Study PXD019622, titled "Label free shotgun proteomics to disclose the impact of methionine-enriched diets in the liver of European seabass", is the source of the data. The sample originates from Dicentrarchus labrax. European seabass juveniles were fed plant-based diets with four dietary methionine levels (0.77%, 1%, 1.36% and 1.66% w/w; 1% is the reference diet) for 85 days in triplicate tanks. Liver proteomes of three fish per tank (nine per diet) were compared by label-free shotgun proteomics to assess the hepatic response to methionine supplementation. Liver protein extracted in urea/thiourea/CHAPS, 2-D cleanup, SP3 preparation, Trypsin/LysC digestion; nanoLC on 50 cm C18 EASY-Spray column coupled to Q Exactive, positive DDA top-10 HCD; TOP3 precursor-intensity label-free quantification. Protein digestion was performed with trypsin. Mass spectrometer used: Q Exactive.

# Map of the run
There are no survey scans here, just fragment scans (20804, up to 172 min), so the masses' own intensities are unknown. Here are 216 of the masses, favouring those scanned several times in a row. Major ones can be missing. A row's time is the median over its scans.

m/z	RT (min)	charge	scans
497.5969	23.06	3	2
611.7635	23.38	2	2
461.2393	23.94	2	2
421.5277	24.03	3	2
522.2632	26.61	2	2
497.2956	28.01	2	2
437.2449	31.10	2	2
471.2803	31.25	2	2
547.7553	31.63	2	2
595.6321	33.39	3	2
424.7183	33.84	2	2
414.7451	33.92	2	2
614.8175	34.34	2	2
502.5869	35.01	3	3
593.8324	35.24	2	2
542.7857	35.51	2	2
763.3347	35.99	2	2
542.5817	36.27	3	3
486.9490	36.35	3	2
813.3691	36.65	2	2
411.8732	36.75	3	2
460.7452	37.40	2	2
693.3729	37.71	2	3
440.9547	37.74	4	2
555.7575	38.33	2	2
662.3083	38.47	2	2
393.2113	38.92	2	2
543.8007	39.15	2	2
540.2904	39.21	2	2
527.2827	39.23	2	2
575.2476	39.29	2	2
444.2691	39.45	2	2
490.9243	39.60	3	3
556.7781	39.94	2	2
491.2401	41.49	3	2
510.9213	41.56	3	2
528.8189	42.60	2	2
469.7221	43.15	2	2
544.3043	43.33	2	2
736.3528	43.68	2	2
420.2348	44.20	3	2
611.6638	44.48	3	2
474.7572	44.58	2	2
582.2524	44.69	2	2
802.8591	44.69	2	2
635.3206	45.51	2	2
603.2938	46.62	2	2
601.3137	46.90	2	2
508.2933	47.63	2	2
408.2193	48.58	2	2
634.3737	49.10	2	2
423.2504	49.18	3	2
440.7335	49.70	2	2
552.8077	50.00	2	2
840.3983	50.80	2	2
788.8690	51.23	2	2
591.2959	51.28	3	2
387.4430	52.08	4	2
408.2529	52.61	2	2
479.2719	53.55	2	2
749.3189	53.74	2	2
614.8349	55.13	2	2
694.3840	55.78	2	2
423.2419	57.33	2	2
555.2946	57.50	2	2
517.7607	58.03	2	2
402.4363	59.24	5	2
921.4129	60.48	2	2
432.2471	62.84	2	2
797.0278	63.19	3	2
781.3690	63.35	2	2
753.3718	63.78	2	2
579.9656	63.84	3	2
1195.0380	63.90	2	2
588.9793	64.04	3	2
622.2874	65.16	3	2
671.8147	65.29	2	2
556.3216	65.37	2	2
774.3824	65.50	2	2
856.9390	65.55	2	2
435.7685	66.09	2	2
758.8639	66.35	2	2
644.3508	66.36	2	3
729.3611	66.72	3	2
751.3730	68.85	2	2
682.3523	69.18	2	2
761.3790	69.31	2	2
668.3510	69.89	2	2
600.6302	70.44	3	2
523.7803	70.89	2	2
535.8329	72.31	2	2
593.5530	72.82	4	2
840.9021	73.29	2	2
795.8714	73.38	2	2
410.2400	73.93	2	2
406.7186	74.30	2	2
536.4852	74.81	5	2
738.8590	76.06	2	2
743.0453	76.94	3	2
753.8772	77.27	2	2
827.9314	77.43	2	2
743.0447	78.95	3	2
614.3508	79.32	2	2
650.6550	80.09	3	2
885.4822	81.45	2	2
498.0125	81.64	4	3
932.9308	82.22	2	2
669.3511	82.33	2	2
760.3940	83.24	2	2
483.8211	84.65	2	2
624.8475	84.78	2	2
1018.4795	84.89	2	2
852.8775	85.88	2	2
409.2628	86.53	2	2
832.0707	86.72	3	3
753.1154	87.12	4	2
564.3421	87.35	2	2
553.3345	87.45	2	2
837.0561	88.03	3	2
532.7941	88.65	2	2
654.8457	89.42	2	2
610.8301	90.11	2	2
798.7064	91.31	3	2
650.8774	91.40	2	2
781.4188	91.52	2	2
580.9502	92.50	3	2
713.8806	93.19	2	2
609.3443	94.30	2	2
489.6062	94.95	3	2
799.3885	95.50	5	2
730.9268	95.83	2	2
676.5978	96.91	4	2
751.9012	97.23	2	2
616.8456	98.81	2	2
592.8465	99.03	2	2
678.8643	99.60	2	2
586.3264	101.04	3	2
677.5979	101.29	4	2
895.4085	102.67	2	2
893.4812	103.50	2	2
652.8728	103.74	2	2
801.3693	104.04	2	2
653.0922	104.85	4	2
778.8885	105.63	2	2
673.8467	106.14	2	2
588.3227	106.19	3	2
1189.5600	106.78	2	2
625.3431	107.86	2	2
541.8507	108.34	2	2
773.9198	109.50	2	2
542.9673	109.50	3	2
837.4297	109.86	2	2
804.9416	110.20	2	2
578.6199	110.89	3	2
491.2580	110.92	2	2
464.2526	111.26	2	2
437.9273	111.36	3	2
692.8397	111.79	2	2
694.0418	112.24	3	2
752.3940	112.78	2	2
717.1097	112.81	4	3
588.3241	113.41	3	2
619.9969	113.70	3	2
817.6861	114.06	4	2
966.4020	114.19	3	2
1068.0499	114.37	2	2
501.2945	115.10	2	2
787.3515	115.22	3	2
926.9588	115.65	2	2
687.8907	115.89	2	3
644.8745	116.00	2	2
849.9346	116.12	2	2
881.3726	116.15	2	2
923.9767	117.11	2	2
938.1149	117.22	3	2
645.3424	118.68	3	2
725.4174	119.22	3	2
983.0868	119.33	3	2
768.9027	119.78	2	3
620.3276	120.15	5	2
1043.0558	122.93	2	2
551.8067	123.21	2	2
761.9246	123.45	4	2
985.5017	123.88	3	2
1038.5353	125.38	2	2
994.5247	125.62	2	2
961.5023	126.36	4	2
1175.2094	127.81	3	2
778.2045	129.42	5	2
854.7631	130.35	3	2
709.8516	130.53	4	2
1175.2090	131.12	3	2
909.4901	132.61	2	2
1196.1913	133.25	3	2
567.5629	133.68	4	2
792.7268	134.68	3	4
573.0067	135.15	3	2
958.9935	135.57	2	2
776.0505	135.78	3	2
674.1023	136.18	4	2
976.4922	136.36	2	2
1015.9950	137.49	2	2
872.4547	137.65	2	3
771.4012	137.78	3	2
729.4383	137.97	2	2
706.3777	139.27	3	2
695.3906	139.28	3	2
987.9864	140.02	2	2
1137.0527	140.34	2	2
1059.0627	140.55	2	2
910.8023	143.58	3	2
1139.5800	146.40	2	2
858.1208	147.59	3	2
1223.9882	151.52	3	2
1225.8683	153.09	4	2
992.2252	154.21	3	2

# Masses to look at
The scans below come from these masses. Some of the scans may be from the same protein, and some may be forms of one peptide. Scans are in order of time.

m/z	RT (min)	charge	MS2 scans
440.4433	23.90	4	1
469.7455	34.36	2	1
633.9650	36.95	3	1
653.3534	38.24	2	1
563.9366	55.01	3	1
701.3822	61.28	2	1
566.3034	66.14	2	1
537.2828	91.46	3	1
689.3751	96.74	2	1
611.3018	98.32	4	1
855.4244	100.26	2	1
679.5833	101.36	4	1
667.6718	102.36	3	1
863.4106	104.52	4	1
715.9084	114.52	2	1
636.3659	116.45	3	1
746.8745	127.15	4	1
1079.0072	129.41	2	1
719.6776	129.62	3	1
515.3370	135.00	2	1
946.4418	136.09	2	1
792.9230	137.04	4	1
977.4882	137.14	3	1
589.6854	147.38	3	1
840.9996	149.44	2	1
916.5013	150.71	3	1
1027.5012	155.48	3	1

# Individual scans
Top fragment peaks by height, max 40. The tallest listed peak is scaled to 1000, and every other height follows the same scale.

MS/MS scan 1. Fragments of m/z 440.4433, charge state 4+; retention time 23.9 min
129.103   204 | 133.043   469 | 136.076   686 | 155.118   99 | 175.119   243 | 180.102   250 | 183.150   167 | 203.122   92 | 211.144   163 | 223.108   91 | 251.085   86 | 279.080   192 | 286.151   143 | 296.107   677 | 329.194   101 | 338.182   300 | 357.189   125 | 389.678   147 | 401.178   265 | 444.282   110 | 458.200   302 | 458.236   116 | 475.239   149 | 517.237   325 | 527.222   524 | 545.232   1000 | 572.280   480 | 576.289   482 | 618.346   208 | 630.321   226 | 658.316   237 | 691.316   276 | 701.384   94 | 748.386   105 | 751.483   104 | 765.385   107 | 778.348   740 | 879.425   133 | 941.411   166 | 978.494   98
Top hit: REDGSIC[Carbamidomethyl]YSDTHYR (prob. 0.99)
Protein: alcohol dehydrogenase (NADP(+)) (akr1a1a, A0A8P4KB92)
Peak identities: {"y1 +R": 175.119, "y2 +Y": 338.182, "y3 +H": 475.239, "y4 +T": 576.289, "y5 +D": 691.316, "y6 +S": 778.348, "y6^2+": 389.678, "y7 +Y": 941.411, "b2 +RE": 286.151, "b3 +D": 401.178, "b4 +G": 458.200, "b5 +S": 545.232, "b6 +I": 658.316, "b5-18": 527.222, "a5": 517.237, "a6": 630.321, "immonium C(cam)": 133.043, "immonium Y": 136.076}
Probable second peptide in the scan: REATNPLVMQEESKK, charge 4, m/z 440.73; its peaks: b3 357.189, b4 458.236, b5 572.280, y6 748.386, y7 879.425, y8 978.494

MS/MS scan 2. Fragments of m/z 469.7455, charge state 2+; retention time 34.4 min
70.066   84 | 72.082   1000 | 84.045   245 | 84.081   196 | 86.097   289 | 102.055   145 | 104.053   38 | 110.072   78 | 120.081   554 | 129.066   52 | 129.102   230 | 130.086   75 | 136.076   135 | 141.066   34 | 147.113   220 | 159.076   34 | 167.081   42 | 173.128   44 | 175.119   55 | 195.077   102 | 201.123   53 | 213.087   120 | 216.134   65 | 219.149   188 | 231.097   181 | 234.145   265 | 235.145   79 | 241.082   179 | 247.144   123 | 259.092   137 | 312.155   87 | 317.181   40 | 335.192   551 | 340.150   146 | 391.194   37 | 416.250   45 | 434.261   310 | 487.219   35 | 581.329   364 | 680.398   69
Top hit: EEVFVTSK (prob. 0.99)
Protein: alcohol dehydrogenase (NADP(+)) (akr1a1a, A0A8P4KB92)
Peak identities: {"y1 +K": 147.113, "y2 +S": 234.145, "y3 +T": 335.192, "y4 +V": 434.261, "y5 +F": 581.329, "y6 +V": 680.398, "b2 +EE": 259.092, "y1-18": 129.102, "y1-17": 130.086, "y2-18": 216.134, "y3-18": 317.181, "y4-18": 416.250, "b2-18": 241.082, "b3-18": 340.150, "b4-18": 487.219, "a1": 102.055, "a2": 231.097, "internal VT-28": 173.128, "internal VT": 201.123, "internal VF-28": 219.149, "internal VF": 247.144, "immonium V": 72.082, "immonium E-18": 84.045, "immonium K-17": 84.081, "immonium F": 120.081}

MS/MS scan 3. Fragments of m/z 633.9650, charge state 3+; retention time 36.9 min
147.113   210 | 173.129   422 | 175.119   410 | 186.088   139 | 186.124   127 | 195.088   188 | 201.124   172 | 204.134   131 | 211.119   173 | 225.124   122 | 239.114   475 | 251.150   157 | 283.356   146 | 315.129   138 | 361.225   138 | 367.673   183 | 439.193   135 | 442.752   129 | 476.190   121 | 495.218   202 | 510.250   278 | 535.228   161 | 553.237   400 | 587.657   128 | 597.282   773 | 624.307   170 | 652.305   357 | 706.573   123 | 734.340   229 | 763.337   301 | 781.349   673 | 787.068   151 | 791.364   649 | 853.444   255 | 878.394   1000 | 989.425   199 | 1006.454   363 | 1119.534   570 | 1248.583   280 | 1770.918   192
Top hit: HTEANVELQSGHSFGMR (prob. 0.99)
Protein: Nucleoporin 210 (nup210, A0A8P4KN20)
Peak identities: {"y1 +R": 175.119, "y4 +FGM": 510.250, "y5 +S": 597.282, "y6 +H": 734.340, "y6^2+": 367.673, "y7 +G": 791.364, "y8 +S": 878.394, "y9 +Q": 1006.454, "y10 +L": 1119.534, "y11 +E": 1248.583, "b2 +HT": 239.114, "b4 +EA": 439.193, "b5 +N": 553.237, "b6 +V": 652.305, "b7 +E": 781.349, "y9-17": 989.425, "y9-17^2+": 495.218, "b5-18": 535.228, "b7-18": 763.337, "a2": 211.119, "a6": 624.307, "internal AN": 186.088, "internal GH": 195.088, "internal EAN": 315.129}

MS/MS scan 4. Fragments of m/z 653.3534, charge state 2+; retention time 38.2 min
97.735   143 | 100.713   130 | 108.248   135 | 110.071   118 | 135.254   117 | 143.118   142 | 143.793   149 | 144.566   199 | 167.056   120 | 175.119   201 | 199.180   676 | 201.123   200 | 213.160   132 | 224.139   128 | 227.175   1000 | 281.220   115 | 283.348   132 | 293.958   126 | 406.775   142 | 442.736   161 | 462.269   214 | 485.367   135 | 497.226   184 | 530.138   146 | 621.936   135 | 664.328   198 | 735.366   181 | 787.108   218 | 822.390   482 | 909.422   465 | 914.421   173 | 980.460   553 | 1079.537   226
Top hit: ILVASSASDSTVR (prob. 0.99)
Protein: Elongator complex protein 2 (elp2, A0A8C4I5D8)
Peak identities: {"y1 +R": 175.119, "y4 +STV": 462.269, "y6 +SD": 664.328, "y7 +A": 735.366, "y8 +S": 822.390, "y9 +S": 909.422, "y10 +A": 980.460, "y11 +V": 1079.537, "b2 +IL": 227.175, "a2": 199.180, "internal TV": 201.123, "internal LV": 213.160}

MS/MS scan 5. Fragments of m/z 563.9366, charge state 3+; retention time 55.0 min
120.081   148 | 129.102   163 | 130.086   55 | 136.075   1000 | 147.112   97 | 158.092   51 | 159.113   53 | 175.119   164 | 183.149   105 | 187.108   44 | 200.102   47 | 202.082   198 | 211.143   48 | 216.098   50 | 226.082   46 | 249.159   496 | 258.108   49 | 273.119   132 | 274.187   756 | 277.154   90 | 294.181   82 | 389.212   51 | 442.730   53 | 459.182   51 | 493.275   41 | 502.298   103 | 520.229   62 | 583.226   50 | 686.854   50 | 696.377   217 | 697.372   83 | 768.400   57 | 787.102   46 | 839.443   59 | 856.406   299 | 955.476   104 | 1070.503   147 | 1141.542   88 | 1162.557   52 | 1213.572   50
Top hit: LYSNAADVC[Carbamidomethyl]GHLDVR (prob. 0.99)
Protein: Bifunctional coenzyme A synthase (COASY, E6ZHF6)
Peak identities: {"y1 +R": 175.119, "y2 +V": 274.187, "y3 +D": 389.212, "y4 +L": 502.298, "y6 +GH": 696.377, "y7 +C[Carbamidomethyl]": 856.406, "y8 +V": 955.476, "y9 +D": 1070.503, "y10 +A": 1141.542, "b2 +LY": 277.154, "y1-17": 158.092, "a2": 249.159, "internal SN": 202.082, "internal AAD": 258.108, "internal SNA": 273.119, "immonium Y": 136.075}

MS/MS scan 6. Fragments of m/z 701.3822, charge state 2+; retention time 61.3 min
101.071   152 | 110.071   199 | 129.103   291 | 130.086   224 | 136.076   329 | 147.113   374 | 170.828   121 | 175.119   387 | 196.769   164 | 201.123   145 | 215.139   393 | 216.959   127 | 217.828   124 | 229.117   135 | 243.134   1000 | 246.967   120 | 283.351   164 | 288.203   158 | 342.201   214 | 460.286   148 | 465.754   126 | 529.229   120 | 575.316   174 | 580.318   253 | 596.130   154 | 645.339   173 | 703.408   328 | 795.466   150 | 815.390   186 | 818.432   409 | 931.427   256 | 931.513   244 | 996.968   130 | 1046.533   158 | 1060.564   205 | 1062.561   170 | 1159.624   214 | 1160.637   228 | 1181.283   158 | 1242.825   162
Top hit: LEVELDKDTLAR (prob. 0.99)
Protein: AAA+ ATPase domain-containing protein (afg3l2, A0A8P4KQC7)
Peak identities: {"y1 +R": 175.119, "y4 +TLA": 460.286, "y5 +D": 575.316, "y6 +K": 703.408, "y7 +D": 818.432, "y8 +L": 931.513, "y9 +E": 1060.564, "y10 +V": 1159.624, "y10^2+": 580.318, "b2 +LE": 243.134, "b3 +V": 342.201, "a2": 215.139, "internal EV-28": 201.123, "internal EV": 229.117, "y10 isotope": 1160.637}

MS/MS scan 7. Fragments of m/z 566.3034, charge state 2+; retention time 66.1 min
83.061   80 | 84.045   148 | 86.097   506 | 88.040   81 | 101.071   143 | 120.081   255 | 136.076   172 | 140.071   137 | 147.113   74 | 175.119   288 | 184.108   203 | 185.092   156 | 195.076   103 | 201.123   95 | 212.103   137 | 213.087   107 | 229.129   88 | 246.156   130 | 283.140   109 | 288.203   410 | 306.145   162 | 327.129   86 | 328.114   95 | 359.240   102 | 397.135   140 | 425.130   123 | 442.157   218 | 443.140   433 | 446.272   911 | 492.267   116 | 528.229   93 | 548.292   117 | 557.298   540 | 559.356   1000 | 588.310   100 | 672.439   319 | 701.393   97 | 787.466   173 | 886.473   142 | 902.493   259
Top hit: QTDDIISIAR (prob. 0.99)
Protein: alcohol dehydrogenase (NADP(+)) (akr1a1a, A0A8P4KB92)
Peak identities: {"y1 +R": 175.119, "y2 +A": 246.156, "y3 +I": 359.240, "y4 +S": 446.272, "y5 +I": 559.356, "y6 +I": 672.439, "y7 +D": 787.466, "y8 +D": 902.493, "y2-17": 229.129, "b2-18": 212.103, "b2-17": 213.087, "b3-18": 327.129, "b3-17": 328.114, "b4-18": 442.157, "b4-17": 443.140, "a1": 101.071, "parent-18^2+": 557.298, "internal IS": 201.123, "immonium Q-17": 84.045, "immonium L/I": 86.097, "immonium D": 88.040}

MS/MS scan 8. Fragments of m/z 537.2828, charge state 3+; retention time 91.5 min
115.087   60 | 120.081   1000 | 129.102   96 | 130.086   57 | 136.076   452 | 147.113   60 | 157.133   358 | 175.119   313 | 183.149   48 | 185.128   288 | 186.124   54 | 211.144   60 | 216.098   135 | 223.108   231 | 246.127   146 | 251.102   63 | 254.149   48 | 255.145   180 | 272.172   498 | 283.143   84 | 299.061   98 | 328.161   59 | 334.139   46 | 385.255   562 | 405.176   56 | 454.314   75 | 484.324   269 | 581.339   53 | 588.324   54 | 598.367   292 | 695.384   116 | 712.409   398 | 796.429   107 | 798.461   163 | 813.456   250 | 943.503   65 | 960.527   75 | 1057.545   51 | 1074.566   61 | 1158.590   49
Top hit: IASYTNFTNNVLPR (prob. 0.99)
Protein: 1,4-alpha-glucan branching enzyme (gbe1b, A0A8C4IFB1)
Peak identities: {"y1 +R": 175.119, "y2 +P": 272.172, "y3 +L": 385.255, "y4 +V": 484.324, "y5 +N": 598.367, "y6 +N": 712.409, "y7 +T": 813.456, "y8 +F": 960.527, "y9 +N": 1074.566, "b2 +IA": 185.128, "y2-17": 255.145, "y5-17": 581.339, "y6-17": 695.384, "y7-17": 796.429, "y8-17": 943.503, "y9-17": 1057.545, "y10-17": 1158.590, "b3-18": 254.149, "a2": 157.133, "internal LP-28": 183.149, "internal LP": 211.144, "internal TN": 216.098, "internal SY-28": 223.108, "internal SY": 251.102, "internal NNV": 328.161, "immonium F": 120.081, "immonium Y": 136.076}

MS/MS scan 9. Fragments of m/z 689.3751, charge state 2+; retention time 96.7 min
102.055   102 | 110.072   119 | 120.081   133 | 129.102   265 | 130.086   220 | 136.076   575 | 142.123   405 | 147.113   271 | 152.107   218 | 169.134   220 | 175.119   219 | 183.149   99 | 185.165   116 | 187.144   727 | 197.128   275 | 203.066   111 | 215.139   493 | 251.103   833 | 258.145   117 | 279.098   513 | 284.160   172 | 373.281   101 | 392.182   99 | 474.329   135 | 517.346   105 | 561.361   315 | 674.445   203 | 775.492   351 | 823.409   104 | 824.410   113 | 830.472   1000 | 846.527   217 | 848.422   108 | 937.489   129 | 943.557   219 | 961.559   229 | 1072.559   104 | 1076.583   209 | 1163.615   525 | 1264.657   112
Top hit: LTSDDATLSTLLK (prob. 0.99)
Protein: Hematopoietic progenitor cell antigen CD34 (cd34, A0A8P4G5U2)
Peak identities: {"y1 +K": 147.113, "y3 +LL": 373.281, "y4 +T": 474.329, "y5 +S": 561.361, "y6 +L": 674.445, "y7 +T": 775.492, "y8 +A": 846.527, "y9 +D": 961.559, "y10 +D": 1076.583, "y11 +S": 1163.615, "y12 +T": 1264.657, "b2 +LT": 215.139, "y1-18": 129.102, "y1-17": 130.086, "b2-18": 197.128, "b3-18": 284.160, "a2": 187.144, "internal SD": 203.066}

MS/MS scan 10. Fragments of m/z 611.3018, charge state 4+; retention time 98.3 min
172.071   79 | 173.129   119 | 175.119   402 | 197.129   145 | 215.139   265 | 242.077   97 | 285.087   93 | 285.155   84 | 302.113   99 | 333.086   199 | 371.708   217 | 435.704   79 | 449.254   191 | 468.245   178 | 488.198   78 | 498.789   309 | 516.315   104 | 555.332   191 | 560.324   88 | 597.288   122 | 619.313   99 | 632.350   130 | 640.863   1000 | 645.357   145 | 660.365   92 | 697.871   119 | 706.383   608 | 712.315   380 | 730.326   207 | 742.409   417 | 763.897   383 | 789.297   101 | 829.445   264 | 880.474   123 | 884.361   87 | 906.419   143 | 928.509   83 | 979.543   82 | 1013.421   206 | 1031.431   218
Top hit: ELKDEDWDMGNIVHTLTNRR (prob. 0.90)
Protein: 1,4-alpha-glucan branching enzyme (gbe1b, A0A8C4IFB1)
Peak identities: {"y1 +R": 175.119, "y7^2+": 449.254, "y8^2+ +V": 498.789, "y9^2+ +I": 555.332, "y11^2+ +GN": 640.863, "y12^2+ +M": 706.383, "y13^2+ +D": 763.897, "b6": 730.326, "b8 +WD": 1031.431, "y7-17": 880.474, "y8-17": 979.543, "y11-17^2+": 632.350, "y12-17^2+": 697.871, "b4-18": 468.245, "b5-18": 597.288, "b6-18": 712.315, "b8-18": 1013.421, "a2": 215.139, "internal GN": 172.071, "internal GNI": 285.155, "internal DW": 302.113, "internal KDED": 488.198}

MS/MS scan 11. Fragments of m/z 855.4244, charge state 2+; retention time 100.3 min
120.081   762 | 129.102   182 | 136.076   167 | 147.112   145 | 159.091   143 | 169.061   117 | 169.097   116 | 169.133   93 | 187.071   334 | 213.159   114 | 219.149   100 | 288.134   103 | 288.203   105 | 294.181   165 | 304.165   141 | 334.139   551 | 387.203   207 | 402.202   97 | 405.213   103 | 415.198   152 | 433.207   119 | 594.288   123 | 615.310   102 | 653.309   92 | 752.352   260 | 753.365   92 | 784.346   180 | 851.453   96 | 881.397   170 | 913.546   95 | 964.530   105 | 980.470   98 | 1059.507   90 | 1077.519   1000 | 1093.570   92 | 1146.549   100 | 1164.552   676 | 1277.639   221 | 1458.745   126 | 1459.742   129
Top hit: EGFVLSPVEGTQGDFK (prob. 0.99)
Protein: Nodal modulator 1 (nomo, A0A8C4IBJ2)
Peak identities: {"y1 +K": 147.112, "y2 +F": 294.181, "y5 +QGD": 594.288, "y7 +GT": 752.352, "y8 +E": 881.397, "y9 +V": 980.470, "y10 +P": 1077.519, "y11 +S": 1164.552, "y12 +L": 1277.639, "b2 +EG": 187.071, "b3 +F": 334.139, "b4 +V": 433.207, "y1-18": 129.102, "y10-18": 1059.507, "y11-18": 1146.549, "b2-18": 169.061, "b4-18": 415.198, "b6-18": 615.310, "a4": 405.213, "internal VL": 213.159, "internal GFV": 304.165, "immonium F": 120.081}

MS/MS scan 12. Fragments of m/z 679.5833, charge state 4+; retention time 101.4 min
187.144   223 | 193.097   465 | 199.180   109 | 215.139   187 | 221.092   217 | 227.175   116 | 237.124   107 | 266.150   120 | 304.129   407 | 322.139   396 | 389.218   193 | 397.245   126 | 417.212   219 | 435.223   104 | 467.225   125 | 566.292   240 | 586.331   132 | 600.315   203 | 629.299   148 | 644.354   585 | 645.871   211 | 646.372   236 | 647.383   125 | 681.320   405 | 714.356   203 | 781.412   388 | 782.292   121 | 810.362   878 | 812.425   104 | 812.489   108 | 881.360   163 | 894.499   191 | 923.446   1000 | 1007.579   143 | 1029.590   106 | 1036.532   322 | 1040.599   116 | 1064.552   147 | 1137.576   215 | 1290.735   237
Top hit: YTGHC[Carbamidomethyl]YVC[Carbamidomethyl]SPSLPSVLLHPQLMR (prob. 0.90)
Protein: Bifunctional coenzyme A synthase (COASY, E6ZHF6)
Peak identities: {"y5": 644.354, "y6 +H": 781.412, "y7 +L": 894.499, "y8 +L": 1007.579, "y11 +PSV": 1290.735, "y11^2+": 645.871, "b3 +YTG": 322.139, "b6 +HC[Carbamidomethyl]Y": 782.292, "b7 +V": 881.360, "b3-18": 304.129, "a2": 237.124, "internal LPSV": 397.245, "internal PSVLLH": 647.383, "y11^2+ isotope": 646.372}

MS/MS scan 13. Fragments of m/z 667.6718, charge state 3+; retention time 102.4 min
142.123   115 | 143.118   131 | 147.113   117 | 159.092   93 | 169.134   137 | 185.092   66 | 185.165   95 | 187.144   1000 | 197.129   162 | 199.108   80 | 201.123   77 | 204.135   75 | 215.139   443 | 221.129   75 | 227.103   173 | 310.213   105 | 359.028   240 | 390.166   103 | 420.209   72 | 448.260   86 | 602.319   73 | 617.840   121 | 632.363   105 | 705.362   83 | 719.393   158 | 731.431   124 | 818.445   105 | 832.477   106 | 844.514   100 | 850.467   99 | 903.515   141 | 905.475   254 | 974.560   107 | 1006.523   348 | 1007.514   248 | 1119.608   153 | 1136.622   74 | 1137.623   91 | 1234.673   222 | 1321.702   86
Top hit: TLFTGC[Carbamidomethyl]SPYAALTDDLKK (prob. 0.99)
Protein: Transmembrane protein 38B (tmem38b, A0A8C4GE83)
Peak identities: {"y1 +K": 147.113, "y6": 719.393, "y7 +L": 832.477, "y8 +A": 903.515, "y9 +A": 974.560, "y10 +Y": 1137.623, "y11 +P": 1234.673, "y11^2+": 617.840, "y12 +S": 1321.702, "b2 +TL": 215.139, "y10-18": 1119.608, "b2-18": 197.129, "a2": 187.144, "internal SP": 185.092}

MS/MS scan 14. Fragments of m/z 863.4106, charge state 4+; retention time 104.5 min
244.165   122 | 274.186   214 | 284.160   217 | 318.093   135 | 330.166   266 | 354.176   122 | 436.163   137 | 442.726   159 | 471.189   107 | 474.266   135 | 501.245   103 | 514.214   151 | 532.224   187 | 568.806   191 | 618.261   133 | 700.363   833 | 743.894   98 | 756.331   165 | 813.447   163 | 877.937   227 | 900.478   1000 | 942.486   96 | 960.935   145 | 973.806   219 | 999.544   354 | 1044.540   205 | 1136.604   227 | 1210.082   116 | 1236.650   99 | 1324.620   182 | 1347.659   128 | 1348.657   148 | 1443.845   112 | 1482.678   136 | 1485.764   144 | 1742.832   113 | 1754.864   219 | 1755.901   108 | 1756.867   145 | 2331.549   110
Top hit: TIDSDPQGAFC[Carbamidomethyl]FQTKPGDYSVHVSLPEAEVR (prob. 0.90)
Protein: Nodal modulator 1 (nomo, A0A8C4IBJ2)
Peak identities: {"y2 +VR": 274.186, "y4 +AE": 474.266, "y6 +PE": 700.363, "y7 +L": 813.447, "y8 +S": 900.478, "y9 +V": 999.544, "y10 +H": 1136.604, "y10^2+": 568.806, "y13 +YSV": 1485.764, "y16 +PGD": 1754.864, "y16^2+": 877.937, "y21^2+": 1210.082, "y24^2+ +GAF": 1347.659, "y26^3+ +PQ": 973.806, "b3 +TID": 330.166, "b5 +SD": 532.224, "b5-18": 514.214, "internal DSD": 318.093, "internal PQGA": 354.176, "internal C[Carbamidomethyl]FQ": 436.163, "internal PQGAF": 501.245}

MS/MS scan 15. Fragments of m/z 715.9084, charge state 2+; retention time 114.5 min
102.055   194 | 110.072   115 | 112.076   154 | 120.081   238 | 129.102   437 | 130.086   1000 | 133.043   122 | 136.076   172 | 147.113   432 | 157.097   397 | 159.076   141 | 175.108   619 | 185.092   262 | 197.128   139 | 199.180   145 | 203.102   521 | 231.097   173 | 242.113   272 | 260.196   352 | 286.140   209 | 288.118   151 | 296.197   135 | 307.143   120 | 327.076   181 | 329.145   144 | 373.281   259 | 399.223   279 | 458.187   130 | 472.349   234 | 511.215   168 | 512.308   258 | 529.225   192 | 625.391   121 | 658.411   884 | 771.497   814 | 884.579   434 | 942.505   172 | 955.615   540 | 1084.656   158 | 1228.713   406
Top hit: TTGSEALLGEVLLK (prob. 0.99)
Protein: C2H2-type domain-containing protein (si:ch211-198a12.6, A0A8P4G6D4)
Peak identities: {"y1 +K": 147.113, "y2 +L": 260.196, "y3 +L": 373.281, "y4 +V": 472.349, "y6 +GE": 658.411, "y7 +L": 771.497, "y8 +L": 884.579, "y9 +A": 955.615, "y10 +E": 1084.656, "y12 +GS": 1228.713, "b2 +TT": 203.102, "y1-18": 129.102, "y1-17": 130.086, "b2-18": 185.092, "b3-18": 242.113, "b4-18": 329.145, "b5-18": 458.187, "b6-18": 529.225, "a2": 175.108, "internal TG": 159.076, "internal GEV": 286.140, "internal SEA": 288.118, "internal LGEV": 399.223, "immonium E": 102.055}

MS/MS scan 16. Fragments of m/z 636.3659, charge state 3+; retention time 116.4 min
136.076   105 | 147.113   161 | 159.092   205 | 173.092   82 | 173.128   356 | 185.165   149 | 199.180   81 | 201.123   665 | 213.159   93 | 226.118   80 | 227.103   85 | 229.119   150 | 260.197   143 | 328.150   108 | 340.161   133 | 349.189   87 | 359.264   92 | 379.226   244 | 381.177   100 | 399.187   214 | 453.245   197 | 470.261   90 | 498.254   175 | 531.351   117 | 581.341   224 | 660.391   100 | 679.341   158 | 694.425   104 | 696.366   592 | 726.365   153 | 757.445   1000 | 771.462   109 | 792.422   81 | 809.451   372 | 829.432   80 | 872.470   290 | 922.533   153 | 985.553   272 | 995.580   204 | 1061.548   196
Top hit: DIKPQNLLLDPETAVLK (prob. 0.99)
Protein: Glycogen synthase kinase-3 beta (A0A8P4KBL9)
Peak identities: {"y1 +K": 147.113, "y2 +L": 260.197, "y3 +V": 359.264, "y5 +TA": 531.351, "y6 +E": 660.391, "y7 +P": 757.445, "y7^2+": 379.226, "y8 +D": 872.470, "y9 +L": 985.553, "b2 +DI": 229.119, "b6": 696.366, "b7 +L": 809.451, "b8 +L": 922.533, "b6-17": 679.341, "b7-17": 792.422, "a2": 201.123, "internal TA": 173.092, "internal VL-28": 185.165, "internal VL": 213.159, "internal PQ": 226.118, "internal PE": 227.103, "internal PET": 328.150, "internal PQN": 340.161, "internal PETA": 399.187, "internal PQNL": 453.245, "internal PETAV": 498.254}

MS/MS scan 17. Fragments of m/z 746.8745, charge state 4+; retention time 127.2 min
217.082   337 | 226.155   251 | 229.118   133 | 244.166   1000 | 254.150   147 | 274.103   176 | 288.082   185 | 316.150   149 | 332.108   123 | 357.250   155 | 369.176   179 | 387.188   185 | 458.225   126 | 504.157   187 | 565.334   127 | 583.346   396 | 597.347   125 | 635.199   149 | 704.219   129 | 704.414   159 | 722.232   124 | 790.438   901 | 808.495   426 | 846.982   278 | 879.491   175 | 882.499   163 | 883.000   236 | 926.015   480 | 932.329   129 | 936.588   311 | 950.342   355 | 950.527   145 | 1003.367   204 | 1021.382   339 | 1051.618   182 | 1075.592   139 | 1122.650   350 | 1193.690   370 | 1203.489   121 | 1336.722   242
Top hit: TDDGDMSLDALSALGDTLAADKPKPELPK (prob. 0.99)
Protein: Calpastatin (cast, A0A8C4INJ2)
Peak identities: {"y2 +PK": 244.166, "y3 +L": 357.250, "y5 +PE": 583.346, "y7 +PK": 808.495, "y8 +K": 936.588, "y9 +D": 1051.618, "y10 +A": 1122.650, "y11 +A": 1193.690, "y11^2+": 597.347, "y13^2+ +TL": 704.414, "y15^2+ +GD": 790.438, "y16^2+ +L": 846.982, "y17^2+ +A": 882.499, "y18^2+ +S": 926.015, "y21^2+ +DAL": 1075.592, "b2 +TD": 217.082, "b3 +D": 332.108, "b5 +GD": 504.157, "b6 +M": 635.199, "b7 +S": 722.232, "b9 +LD": 950.342, "b10 +A": 1021.382, "y2-18": 226.155, "y5-18": 565.334, "b7-18": 704.219, "b9-18": 932.329, "b10-18": 1003.367, "b12-18": 1203.489, "internal LD": 229.118, "internal GDT": 274.103, "internal DDG": 288.082, "internal SLD": 316.150, "internal SLDA": 387.188, "y17^2+ isotope": 883.000}

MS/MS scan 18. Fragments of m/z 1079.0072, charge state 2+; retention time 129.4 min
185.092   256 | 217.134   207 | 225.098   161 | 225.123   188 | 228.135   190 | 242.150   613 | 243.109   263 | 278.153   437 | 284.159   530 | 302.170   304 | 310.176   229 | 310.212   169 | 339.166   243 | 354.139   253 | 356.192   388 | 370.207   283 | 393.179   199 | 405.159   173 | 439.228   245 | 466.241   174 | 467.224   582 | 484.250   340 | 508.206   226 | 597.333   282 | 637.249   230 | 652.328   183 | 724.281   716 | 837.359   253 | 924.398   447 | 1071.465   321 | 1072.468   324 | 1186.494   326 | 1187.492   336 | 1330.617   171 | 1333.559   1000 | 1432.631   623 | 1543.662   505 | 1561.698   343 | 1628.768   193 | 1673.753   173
Top hit: IQQNLQVFDFSLSEDDMK (prob. 0.99)
Protein: alcohol dehydrogenase (NADP(+)) (akr1a1a, A0A8P4KB92)
Peak identities: {"y2 +MK": 278.153, "y3 +D": 393.179, "y4 +D": 508.206, "y5 +E": 637.249, "y6 +S": 724.281, "y7 +L": 837.359, "y8 +S": 924.398, "y9 +F": 1071.465, "y10 +D": 1186.494, "y11 +F": 1333.559, "y12 +V": 1432.631, "b2 +IQ": 242.150, "b3 +Q": 370.207, "b4 +N": 484.250, "b5 +L": 597.333, "y13-17": 1543.662, "b2-17": 225.123, "b4-18": 466.241, "b4-17": 467.224, "internal NL": 228.135, "internal QN": 243.109, "internal QNL": 356.192, "y9 isotope": 1072.468, "y10 isotope": 1187.492}

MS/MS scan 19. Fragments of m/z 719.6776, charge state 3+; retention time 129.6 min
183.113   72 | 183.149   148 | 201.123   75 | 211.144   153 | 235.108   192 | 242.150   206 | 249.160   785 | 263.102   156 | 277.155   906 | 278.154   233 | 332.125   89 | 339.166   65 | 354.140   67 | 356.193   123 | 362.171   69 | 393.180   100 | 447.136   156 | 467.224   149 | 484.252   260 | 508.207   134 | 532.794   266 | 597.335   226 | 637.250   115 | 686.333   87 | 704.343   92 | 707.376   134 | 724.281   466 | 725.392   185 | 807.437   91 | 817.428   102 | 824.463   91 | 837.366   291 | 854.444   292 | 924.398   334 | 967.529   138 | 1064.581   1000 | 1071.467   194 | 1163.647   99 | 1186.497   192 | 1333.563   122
Same neutral mass as scan 18, at another charge and at about the same time. The peaks in common include scan 18's y4, y5, y6, y7, y8, y9, y10 and y11.
Top hit: IQQNLQVFDFSLSEDDMK (prob. 0.98)
Protein: alcohol dehydrogenase (NADP(+)) (akr1a1a, A0A8P4KB92)
Peak identities: {"y2 +MK": 278.154, "y3 +D": 393.180, "y4 +D": 508.207, "y5 +E": 637.250, "y6 +S": 724.281, "y7 +L": 837.366, "y8 +S": 924.398, "y9 +F": 1071.467, "y10 +D": 1186.497, "y11 +F": 1333.563, "b2 +IQ": 242.150, "b4 +QN": 484.252, "b5 +L": 597.335, "b6 +Q": 725.392, "b7 +V": 824.463, "b4-17": 467.224, "b7-17": 807.437, "internal SL-18": 183.113, "internal SL": 201.123, "internal FS": 235.108, "internal FD": 263.102, "internal QNL": 356.193, "internal VFD": 362.171, "internal SEDD": 447.136}
Probable second peptide in the scan: LYVPLFC[Carbamidomethyl]SVITK, charge 2, m/z 720.40; its peaks: b2 277.155, y6 707.376, y7 854.444, y8 967.529, y9 1064.581, y10 1163.647

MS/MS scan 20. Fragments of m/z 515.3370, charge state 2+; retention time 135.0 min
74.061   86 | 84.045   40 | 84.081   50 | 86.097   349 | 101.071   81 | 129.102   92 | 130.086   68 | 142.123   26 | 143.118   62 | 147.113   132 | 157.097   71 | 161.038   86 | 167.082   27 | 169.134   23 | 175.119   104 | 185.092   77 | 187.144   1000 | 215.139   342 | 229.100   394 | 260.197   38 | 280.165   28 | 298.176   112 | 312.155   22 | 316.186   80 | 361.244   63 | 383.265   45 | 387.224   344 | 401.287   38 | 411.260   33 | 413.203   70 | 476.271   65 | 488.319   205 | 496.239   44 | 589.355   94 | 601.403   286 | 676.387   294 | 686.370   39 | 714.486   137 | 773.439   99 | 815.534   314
Top hit: TLTLLSLLR (prob. 0.99)
Protein: Small nuclear ribonucleoprotein polypeptide A' (snrpa1, A0A8C4F7Y4)
Peak identities: {"y1 +R": 175.119, "y3 +LL": 401.287, "y4 +S": 488.319, "y5 +L": 601.403, "y6 +L": 714.486, "y7 +T": 815.534, "b2 +TL": 215.139, "b3 +T": 316.186, "b3-18": 298.176, "b4-18": 411.260, "a1": 74.061, "a2": 187.144, "immonium L/I": 86.097}

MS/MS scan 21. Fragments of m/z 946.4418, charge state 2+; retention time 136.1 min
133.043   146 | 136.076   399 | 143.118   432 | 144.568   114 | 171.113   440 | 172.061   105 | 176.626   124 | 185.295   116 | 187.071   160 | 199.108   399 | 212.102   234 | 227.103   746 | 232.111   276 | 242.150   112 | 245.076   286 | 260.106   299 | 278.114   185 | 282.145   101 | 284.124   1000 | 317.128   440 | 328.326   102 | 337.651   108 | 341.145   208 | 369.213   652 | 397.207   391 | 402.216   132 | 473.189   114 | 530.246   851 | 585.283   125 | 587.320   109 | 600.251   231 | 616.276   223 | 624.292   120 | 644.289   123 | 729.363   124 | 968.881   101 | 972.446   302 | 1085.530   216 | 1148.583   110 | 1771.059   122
Top hit: unidentified

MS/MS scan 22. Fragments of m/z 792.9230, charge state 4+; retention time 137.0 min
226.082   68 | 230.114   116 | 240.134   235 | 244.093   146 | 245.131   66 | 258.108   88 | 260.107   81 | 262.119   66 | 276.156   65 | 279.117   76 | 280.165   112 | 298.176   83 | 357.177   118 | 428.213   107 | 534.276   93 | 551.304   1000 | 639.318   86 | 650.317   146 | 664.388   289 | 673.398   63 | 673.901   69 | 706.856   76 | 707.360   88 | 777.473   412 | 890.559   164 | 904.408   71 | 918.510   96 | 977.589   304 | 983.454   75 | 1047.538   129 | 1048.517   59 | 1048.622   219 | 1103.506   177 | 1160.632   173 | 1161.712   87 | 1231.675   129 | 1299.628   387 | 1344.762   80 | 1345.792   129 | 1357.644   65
Top hit: EKPSLFNFTTQELSSNPSLASILIPAHAR (prob. 0.90)
Protein: Glycogen synthase kinase-3 beta (A0A8P4KBL9)
Peak identities: {"y5": 551.304, "y5^2+": 276.156, "y6 +I": 664.388, "y7 +L": 777.473, "y8 +I": 890.559, "y9 +S": 977.589, "y10 +A": 1048.622, "y11 +L": 1161.712, "y13 +PS": 1345.792, "y13^2+": 673.398, "y5-17": 534.276, "b2-18": 240.134, "internal TQ": 230.114, "internal QE": 258.108, "internal FN": 262.119, "internal PSL-18": 280.165, "internal PSL": 298.176, "y13^2+ isotope": 673.901}

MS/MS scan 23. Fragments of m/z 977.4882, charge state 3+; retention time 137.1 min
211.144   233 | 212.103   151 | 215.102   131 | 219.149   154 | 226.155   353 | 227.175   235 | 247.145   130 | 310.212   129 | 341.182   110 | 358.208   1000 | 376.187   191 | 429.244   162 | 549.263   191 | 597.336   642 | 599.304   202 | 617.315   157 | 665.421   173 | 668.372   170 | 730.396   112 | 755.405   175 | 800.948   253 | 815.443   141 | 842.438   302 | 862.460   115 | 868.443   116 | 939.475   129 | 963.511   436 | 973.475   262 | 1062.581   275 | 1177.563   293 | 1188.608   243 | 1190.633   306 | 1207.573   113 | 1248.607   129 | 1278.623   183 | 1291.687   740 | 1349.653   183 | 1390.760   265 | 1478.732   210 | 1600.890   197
Top hit: DVPKPLSTDEALDSLTAGFMSSAPAAPNK (prob. 0.90)
Protein: Calpastatin (cast, A0A8C4INJ2)
Peak identities: {"y3 +PNK": 358.208, "y4 +A": 429.244, "y6 +PA": 597.336, "y7 +A": 668.372, "y8 +S": 755.405, "y9 +S": 842.438, "y10 +M": 973.475, "y12 +GF": 1177.563, "y13 +A": 1248.607, "y14 +T": 1349.653, "b2 +DV": 215.102, "y3-17": 341.182, "b17-18^2+": 868.443, "b24-17^2+": 1207.573, "b26-17^2+": 1278.623, "internal PL": 211.144, "internal PN": 212.103, "internal PK": 226.155}

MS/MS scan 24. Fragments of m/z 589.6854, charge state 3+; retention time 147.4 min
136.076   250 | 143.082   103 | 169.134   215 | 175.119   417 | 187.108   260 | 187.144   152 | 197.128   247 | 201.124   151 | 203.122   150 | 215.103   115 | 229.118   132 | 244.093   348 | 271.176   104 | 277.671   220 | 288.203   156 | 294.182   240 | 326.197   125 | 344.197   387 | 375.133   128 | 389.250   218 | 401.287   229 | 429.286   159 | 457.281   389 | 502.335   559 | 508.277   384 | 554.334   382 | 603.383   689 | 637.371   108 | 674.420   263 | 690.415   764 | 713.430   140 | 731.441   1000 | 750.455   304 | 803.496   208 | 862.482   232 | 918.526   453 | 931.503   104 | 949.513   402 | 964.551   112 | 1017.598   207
Top hit: PVFIPPVVDLSTLITR (prob. 0.98)
Protein: Bifunctional coenzyme A synthase (COASY, E6ZHF6)
Peak identities: {"y1 +R": 175.119, "y3 +IT": 389.250, "y4 +L": 502.335, "y5 +T": 603.383, "y6 +S": 690.415, "y7 +L": 803.496, "y8 +D": 918.526, "y9 +V": 1017.598, "b2 +PV": 197.128, "b3 +F": 344.197, "b4 +I": 457.281, "b5 +P": 554.334, "b7 +PV": 750.455, "b9 +VD": 964.551, "a2": 169.134, "a4": 429.286, "internal VD-28": 187.108, "internal LS": 201.124, "internal VD": 215.103, "internal DL": 229.118, "internal PPV": 294.182, "internal PPVVD": 508.277}

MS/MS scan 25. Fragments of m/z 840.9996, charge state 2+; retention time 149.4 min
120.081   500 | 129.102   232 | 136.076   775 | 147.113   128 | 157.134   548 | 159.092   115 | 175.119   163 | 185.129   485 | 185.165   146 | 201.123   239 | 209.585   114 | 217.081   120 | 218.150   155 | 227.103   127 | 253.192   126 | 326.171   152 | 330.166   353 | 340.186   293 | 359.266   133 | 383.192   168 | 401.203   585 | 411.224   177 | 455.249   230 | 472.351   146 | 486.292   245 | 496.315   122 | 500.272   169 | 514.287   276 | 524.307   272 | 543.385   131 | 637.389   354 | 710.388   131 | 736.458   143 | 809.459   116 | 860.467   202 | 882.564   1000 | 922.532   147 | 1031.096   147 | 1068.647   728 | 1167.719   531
Top hit: ALTDIVWPEIALLVK (prob. 0.99)
Protein: Bifunctional coenzyme A synthase (COASY, E6ZHF6)
Peak identities: {"y1 +K": 147.113, "y3 +LV": 359.266, "y4 +L": 472.351, "y5 +A": 543.385, "y8 +PEI": 882.564, "y9 +W": 1068.647, "y10 +V": 1167.719, "b2 +AL": 185.129, "b4 +TD": 401.203, "b5 +I": 514.287, "y1-18": 129.102, "b4-18": 383.192, "a2": 157.134, "a5": 486.292, "internal TD": 217.081, "internal PE": 227.103, "internal LTD": 330.166, "internal PEI": 340.186, "internal PEIA": 411.224, "internal PEIAL": 524.307, "internal PEIALL": 637.389, "immonium W": 159.092}

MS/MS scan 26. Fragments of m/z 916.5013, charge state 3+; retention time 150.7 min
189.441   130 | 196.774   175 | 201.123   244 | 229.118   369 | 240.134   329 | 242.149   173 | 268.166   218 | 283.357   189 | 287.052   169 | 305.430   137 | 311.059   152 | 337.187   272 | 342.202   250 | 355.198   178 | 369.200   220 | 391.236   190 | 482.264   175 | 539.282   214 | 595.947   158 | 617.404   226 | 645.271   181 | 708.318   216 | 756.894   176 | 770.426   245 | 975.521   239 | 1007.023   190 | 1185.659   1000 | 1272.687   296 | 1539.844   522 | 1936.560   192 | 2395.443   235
Top hit: DLIQSIEGLPAAPGLSPLDQDLLMLK (prob. 0.90)
Protein: Oxysterol-binding protein (osbpl11, A0A8C4IZ86)
Peak identities: {"y3 +MLK": 391.236, "y5 +LL": 617.404, "y8 +DQD": 975.521, "y10 +PL": 1185.659, "y11 +S": 1272.687, "y14 +PGL": 1539.844, "y14^2+": 770.426, "b2 +DL": 229.118, "b3 +I": 342.202, "b5-18": 539.282, "a2": 201.123, "internal PAA": 240.134, "internal IQ": 242.149, "internal GLP": 268.166, "internal PAAP": 337.187, "internal PGLS": 355.198}

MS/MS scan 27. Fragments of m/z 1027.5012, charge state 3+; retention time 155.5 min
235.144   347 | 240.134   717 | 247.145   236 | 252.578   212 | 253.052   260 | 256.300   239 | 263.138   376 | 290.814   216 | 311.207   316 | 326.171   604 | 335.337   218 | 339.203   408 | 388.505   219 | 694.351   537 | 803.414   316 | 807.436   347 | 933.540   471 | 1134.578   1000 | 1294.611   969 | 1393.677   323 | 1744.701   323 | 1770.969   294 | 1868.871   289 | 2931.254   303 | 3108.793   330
Top hit: no peptide assigned

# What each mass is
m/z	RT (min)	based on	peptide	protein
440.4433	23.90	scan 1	REDGSIC[Carbamidomethyl]YSDTHYR	akr1a1a
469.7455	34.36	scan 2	EEVFVTSK	akr1a1a
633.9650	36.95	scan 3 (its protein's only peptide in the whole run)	HTEANVELQSGHSFGMR	nup210 (rests on one peptide)
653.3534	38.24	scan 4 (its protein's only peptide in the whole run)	ILVASSASDSTVR	elp2 (rests on one peptide)
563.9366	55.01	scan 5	LYSNAADVC[Carbamidomethyl]GHLDVR	COASY
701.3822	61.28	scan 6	LEVELDKDTLAR	afg3l2
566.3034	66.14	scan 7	QTDDIISIAR	akr1a1a
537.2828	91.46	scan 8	IASYTNFTNNVLPR	gbe1b
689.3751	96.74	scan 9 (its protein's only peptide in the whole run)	LTSDDATLSTLLK	cd34 (rests on one peptide)
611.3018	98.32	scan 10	ELKDEDWDMGNIVHTLTNRR	gbe1b
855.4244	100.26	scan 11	EGFVLSPVEGTQGDFK	nomo
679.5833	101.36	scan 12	YTGHC[Carbamidomethyl]YVC[Carbamidomethyl]SPSLPSVLLHPQLMR	COASY
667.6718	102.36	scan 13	TLFTGC[Carbamidomethyl]SPYAALTDDLKK	tmem38b
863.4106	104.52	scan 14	TIDSDPQGAFC[Carbamidomethyl]FQTKPGDYSVHVSLPEAEVR	nomo
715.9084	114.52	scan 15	TTGSEALLGEVLLK	si:ch211-198a12.6
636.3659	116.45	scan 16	DIKPQNLLLDPETAVLK	Glycogen synthase kinase-3 beta (A0A8P4KBL9)
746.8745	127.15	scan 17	TDDGDMSLDALSALGDTLAADKPKPELPK	cast
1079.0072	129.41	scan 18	IQQNLQVFDFSLSEDDMK	akr1a1a
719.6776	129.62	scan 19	IQQNLQVFDFSLSEDDMK	akr1a1a
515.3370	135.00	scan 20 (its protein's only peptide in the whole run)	TLTLLSLLR	snrpa1 (rests on one peptide)
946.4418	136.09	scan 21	unknown	-
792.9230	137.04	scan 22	EKPSLFNFTTQELSSNPSLASILIPAHAR	Glycogen synthase kinase-3 beta (A0A8P4KBL9)
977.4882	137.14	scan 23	DVPKPLSTDEALDSLTAGFMSSAPAAPNK	cast
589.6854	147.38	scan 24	PVFIPPVVDLSTLITR	COASY
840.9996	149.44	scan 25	ALTDIVWPEIALLVK	COASY
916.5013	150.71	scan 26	DLIQSIEGLPAAPGLSPLDQDLLMLK	osbpl11
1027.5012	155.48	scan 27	unknown	-

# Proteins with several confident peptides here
- Scans 1, 2, 7, 18 and 19: 4 peptides of alcohol dehydrogenase (NADP(+)) (akr1a1a, A0A8P4KB92). These scans cover residues 76-83, 131-144, 171-180 and 273-290 of its 328 residues.
- Scans 5, 12, 24 and 25: 4 peptides of Bifunctional coenzyme A synthase (COASY, E6ZHF6). These scans cover residues 55-85, 144-166 and 435-449 of its 560 residues.
- Scans 8 and 10: 2 peptides of 1,4-alpha-glucan branching enzyme (gbe1b, A0A8C4IFB1). These scans cover residues 198-211 and 434-453 of its 689 residues.
- Scans 11 and 14: 2 peptides of Nodal modulator 1 (nomo, A0A8C4IBJ2). These scans cover residues 442-472 and 855-870 of its 1221 residues.
- Scans 16 and 22: 2 peptides of Glycogen synthase kinase-3 beta (A0A8P4KBL9). These scans cover residues 181-197 and 366-394 of its 410 residues.
- Scans 17 and 23: 2 peptides of Calpastatin (cast, A0A8C4INJ2). These scans cover residues 419-447 and 548-576 of its 1242 residues.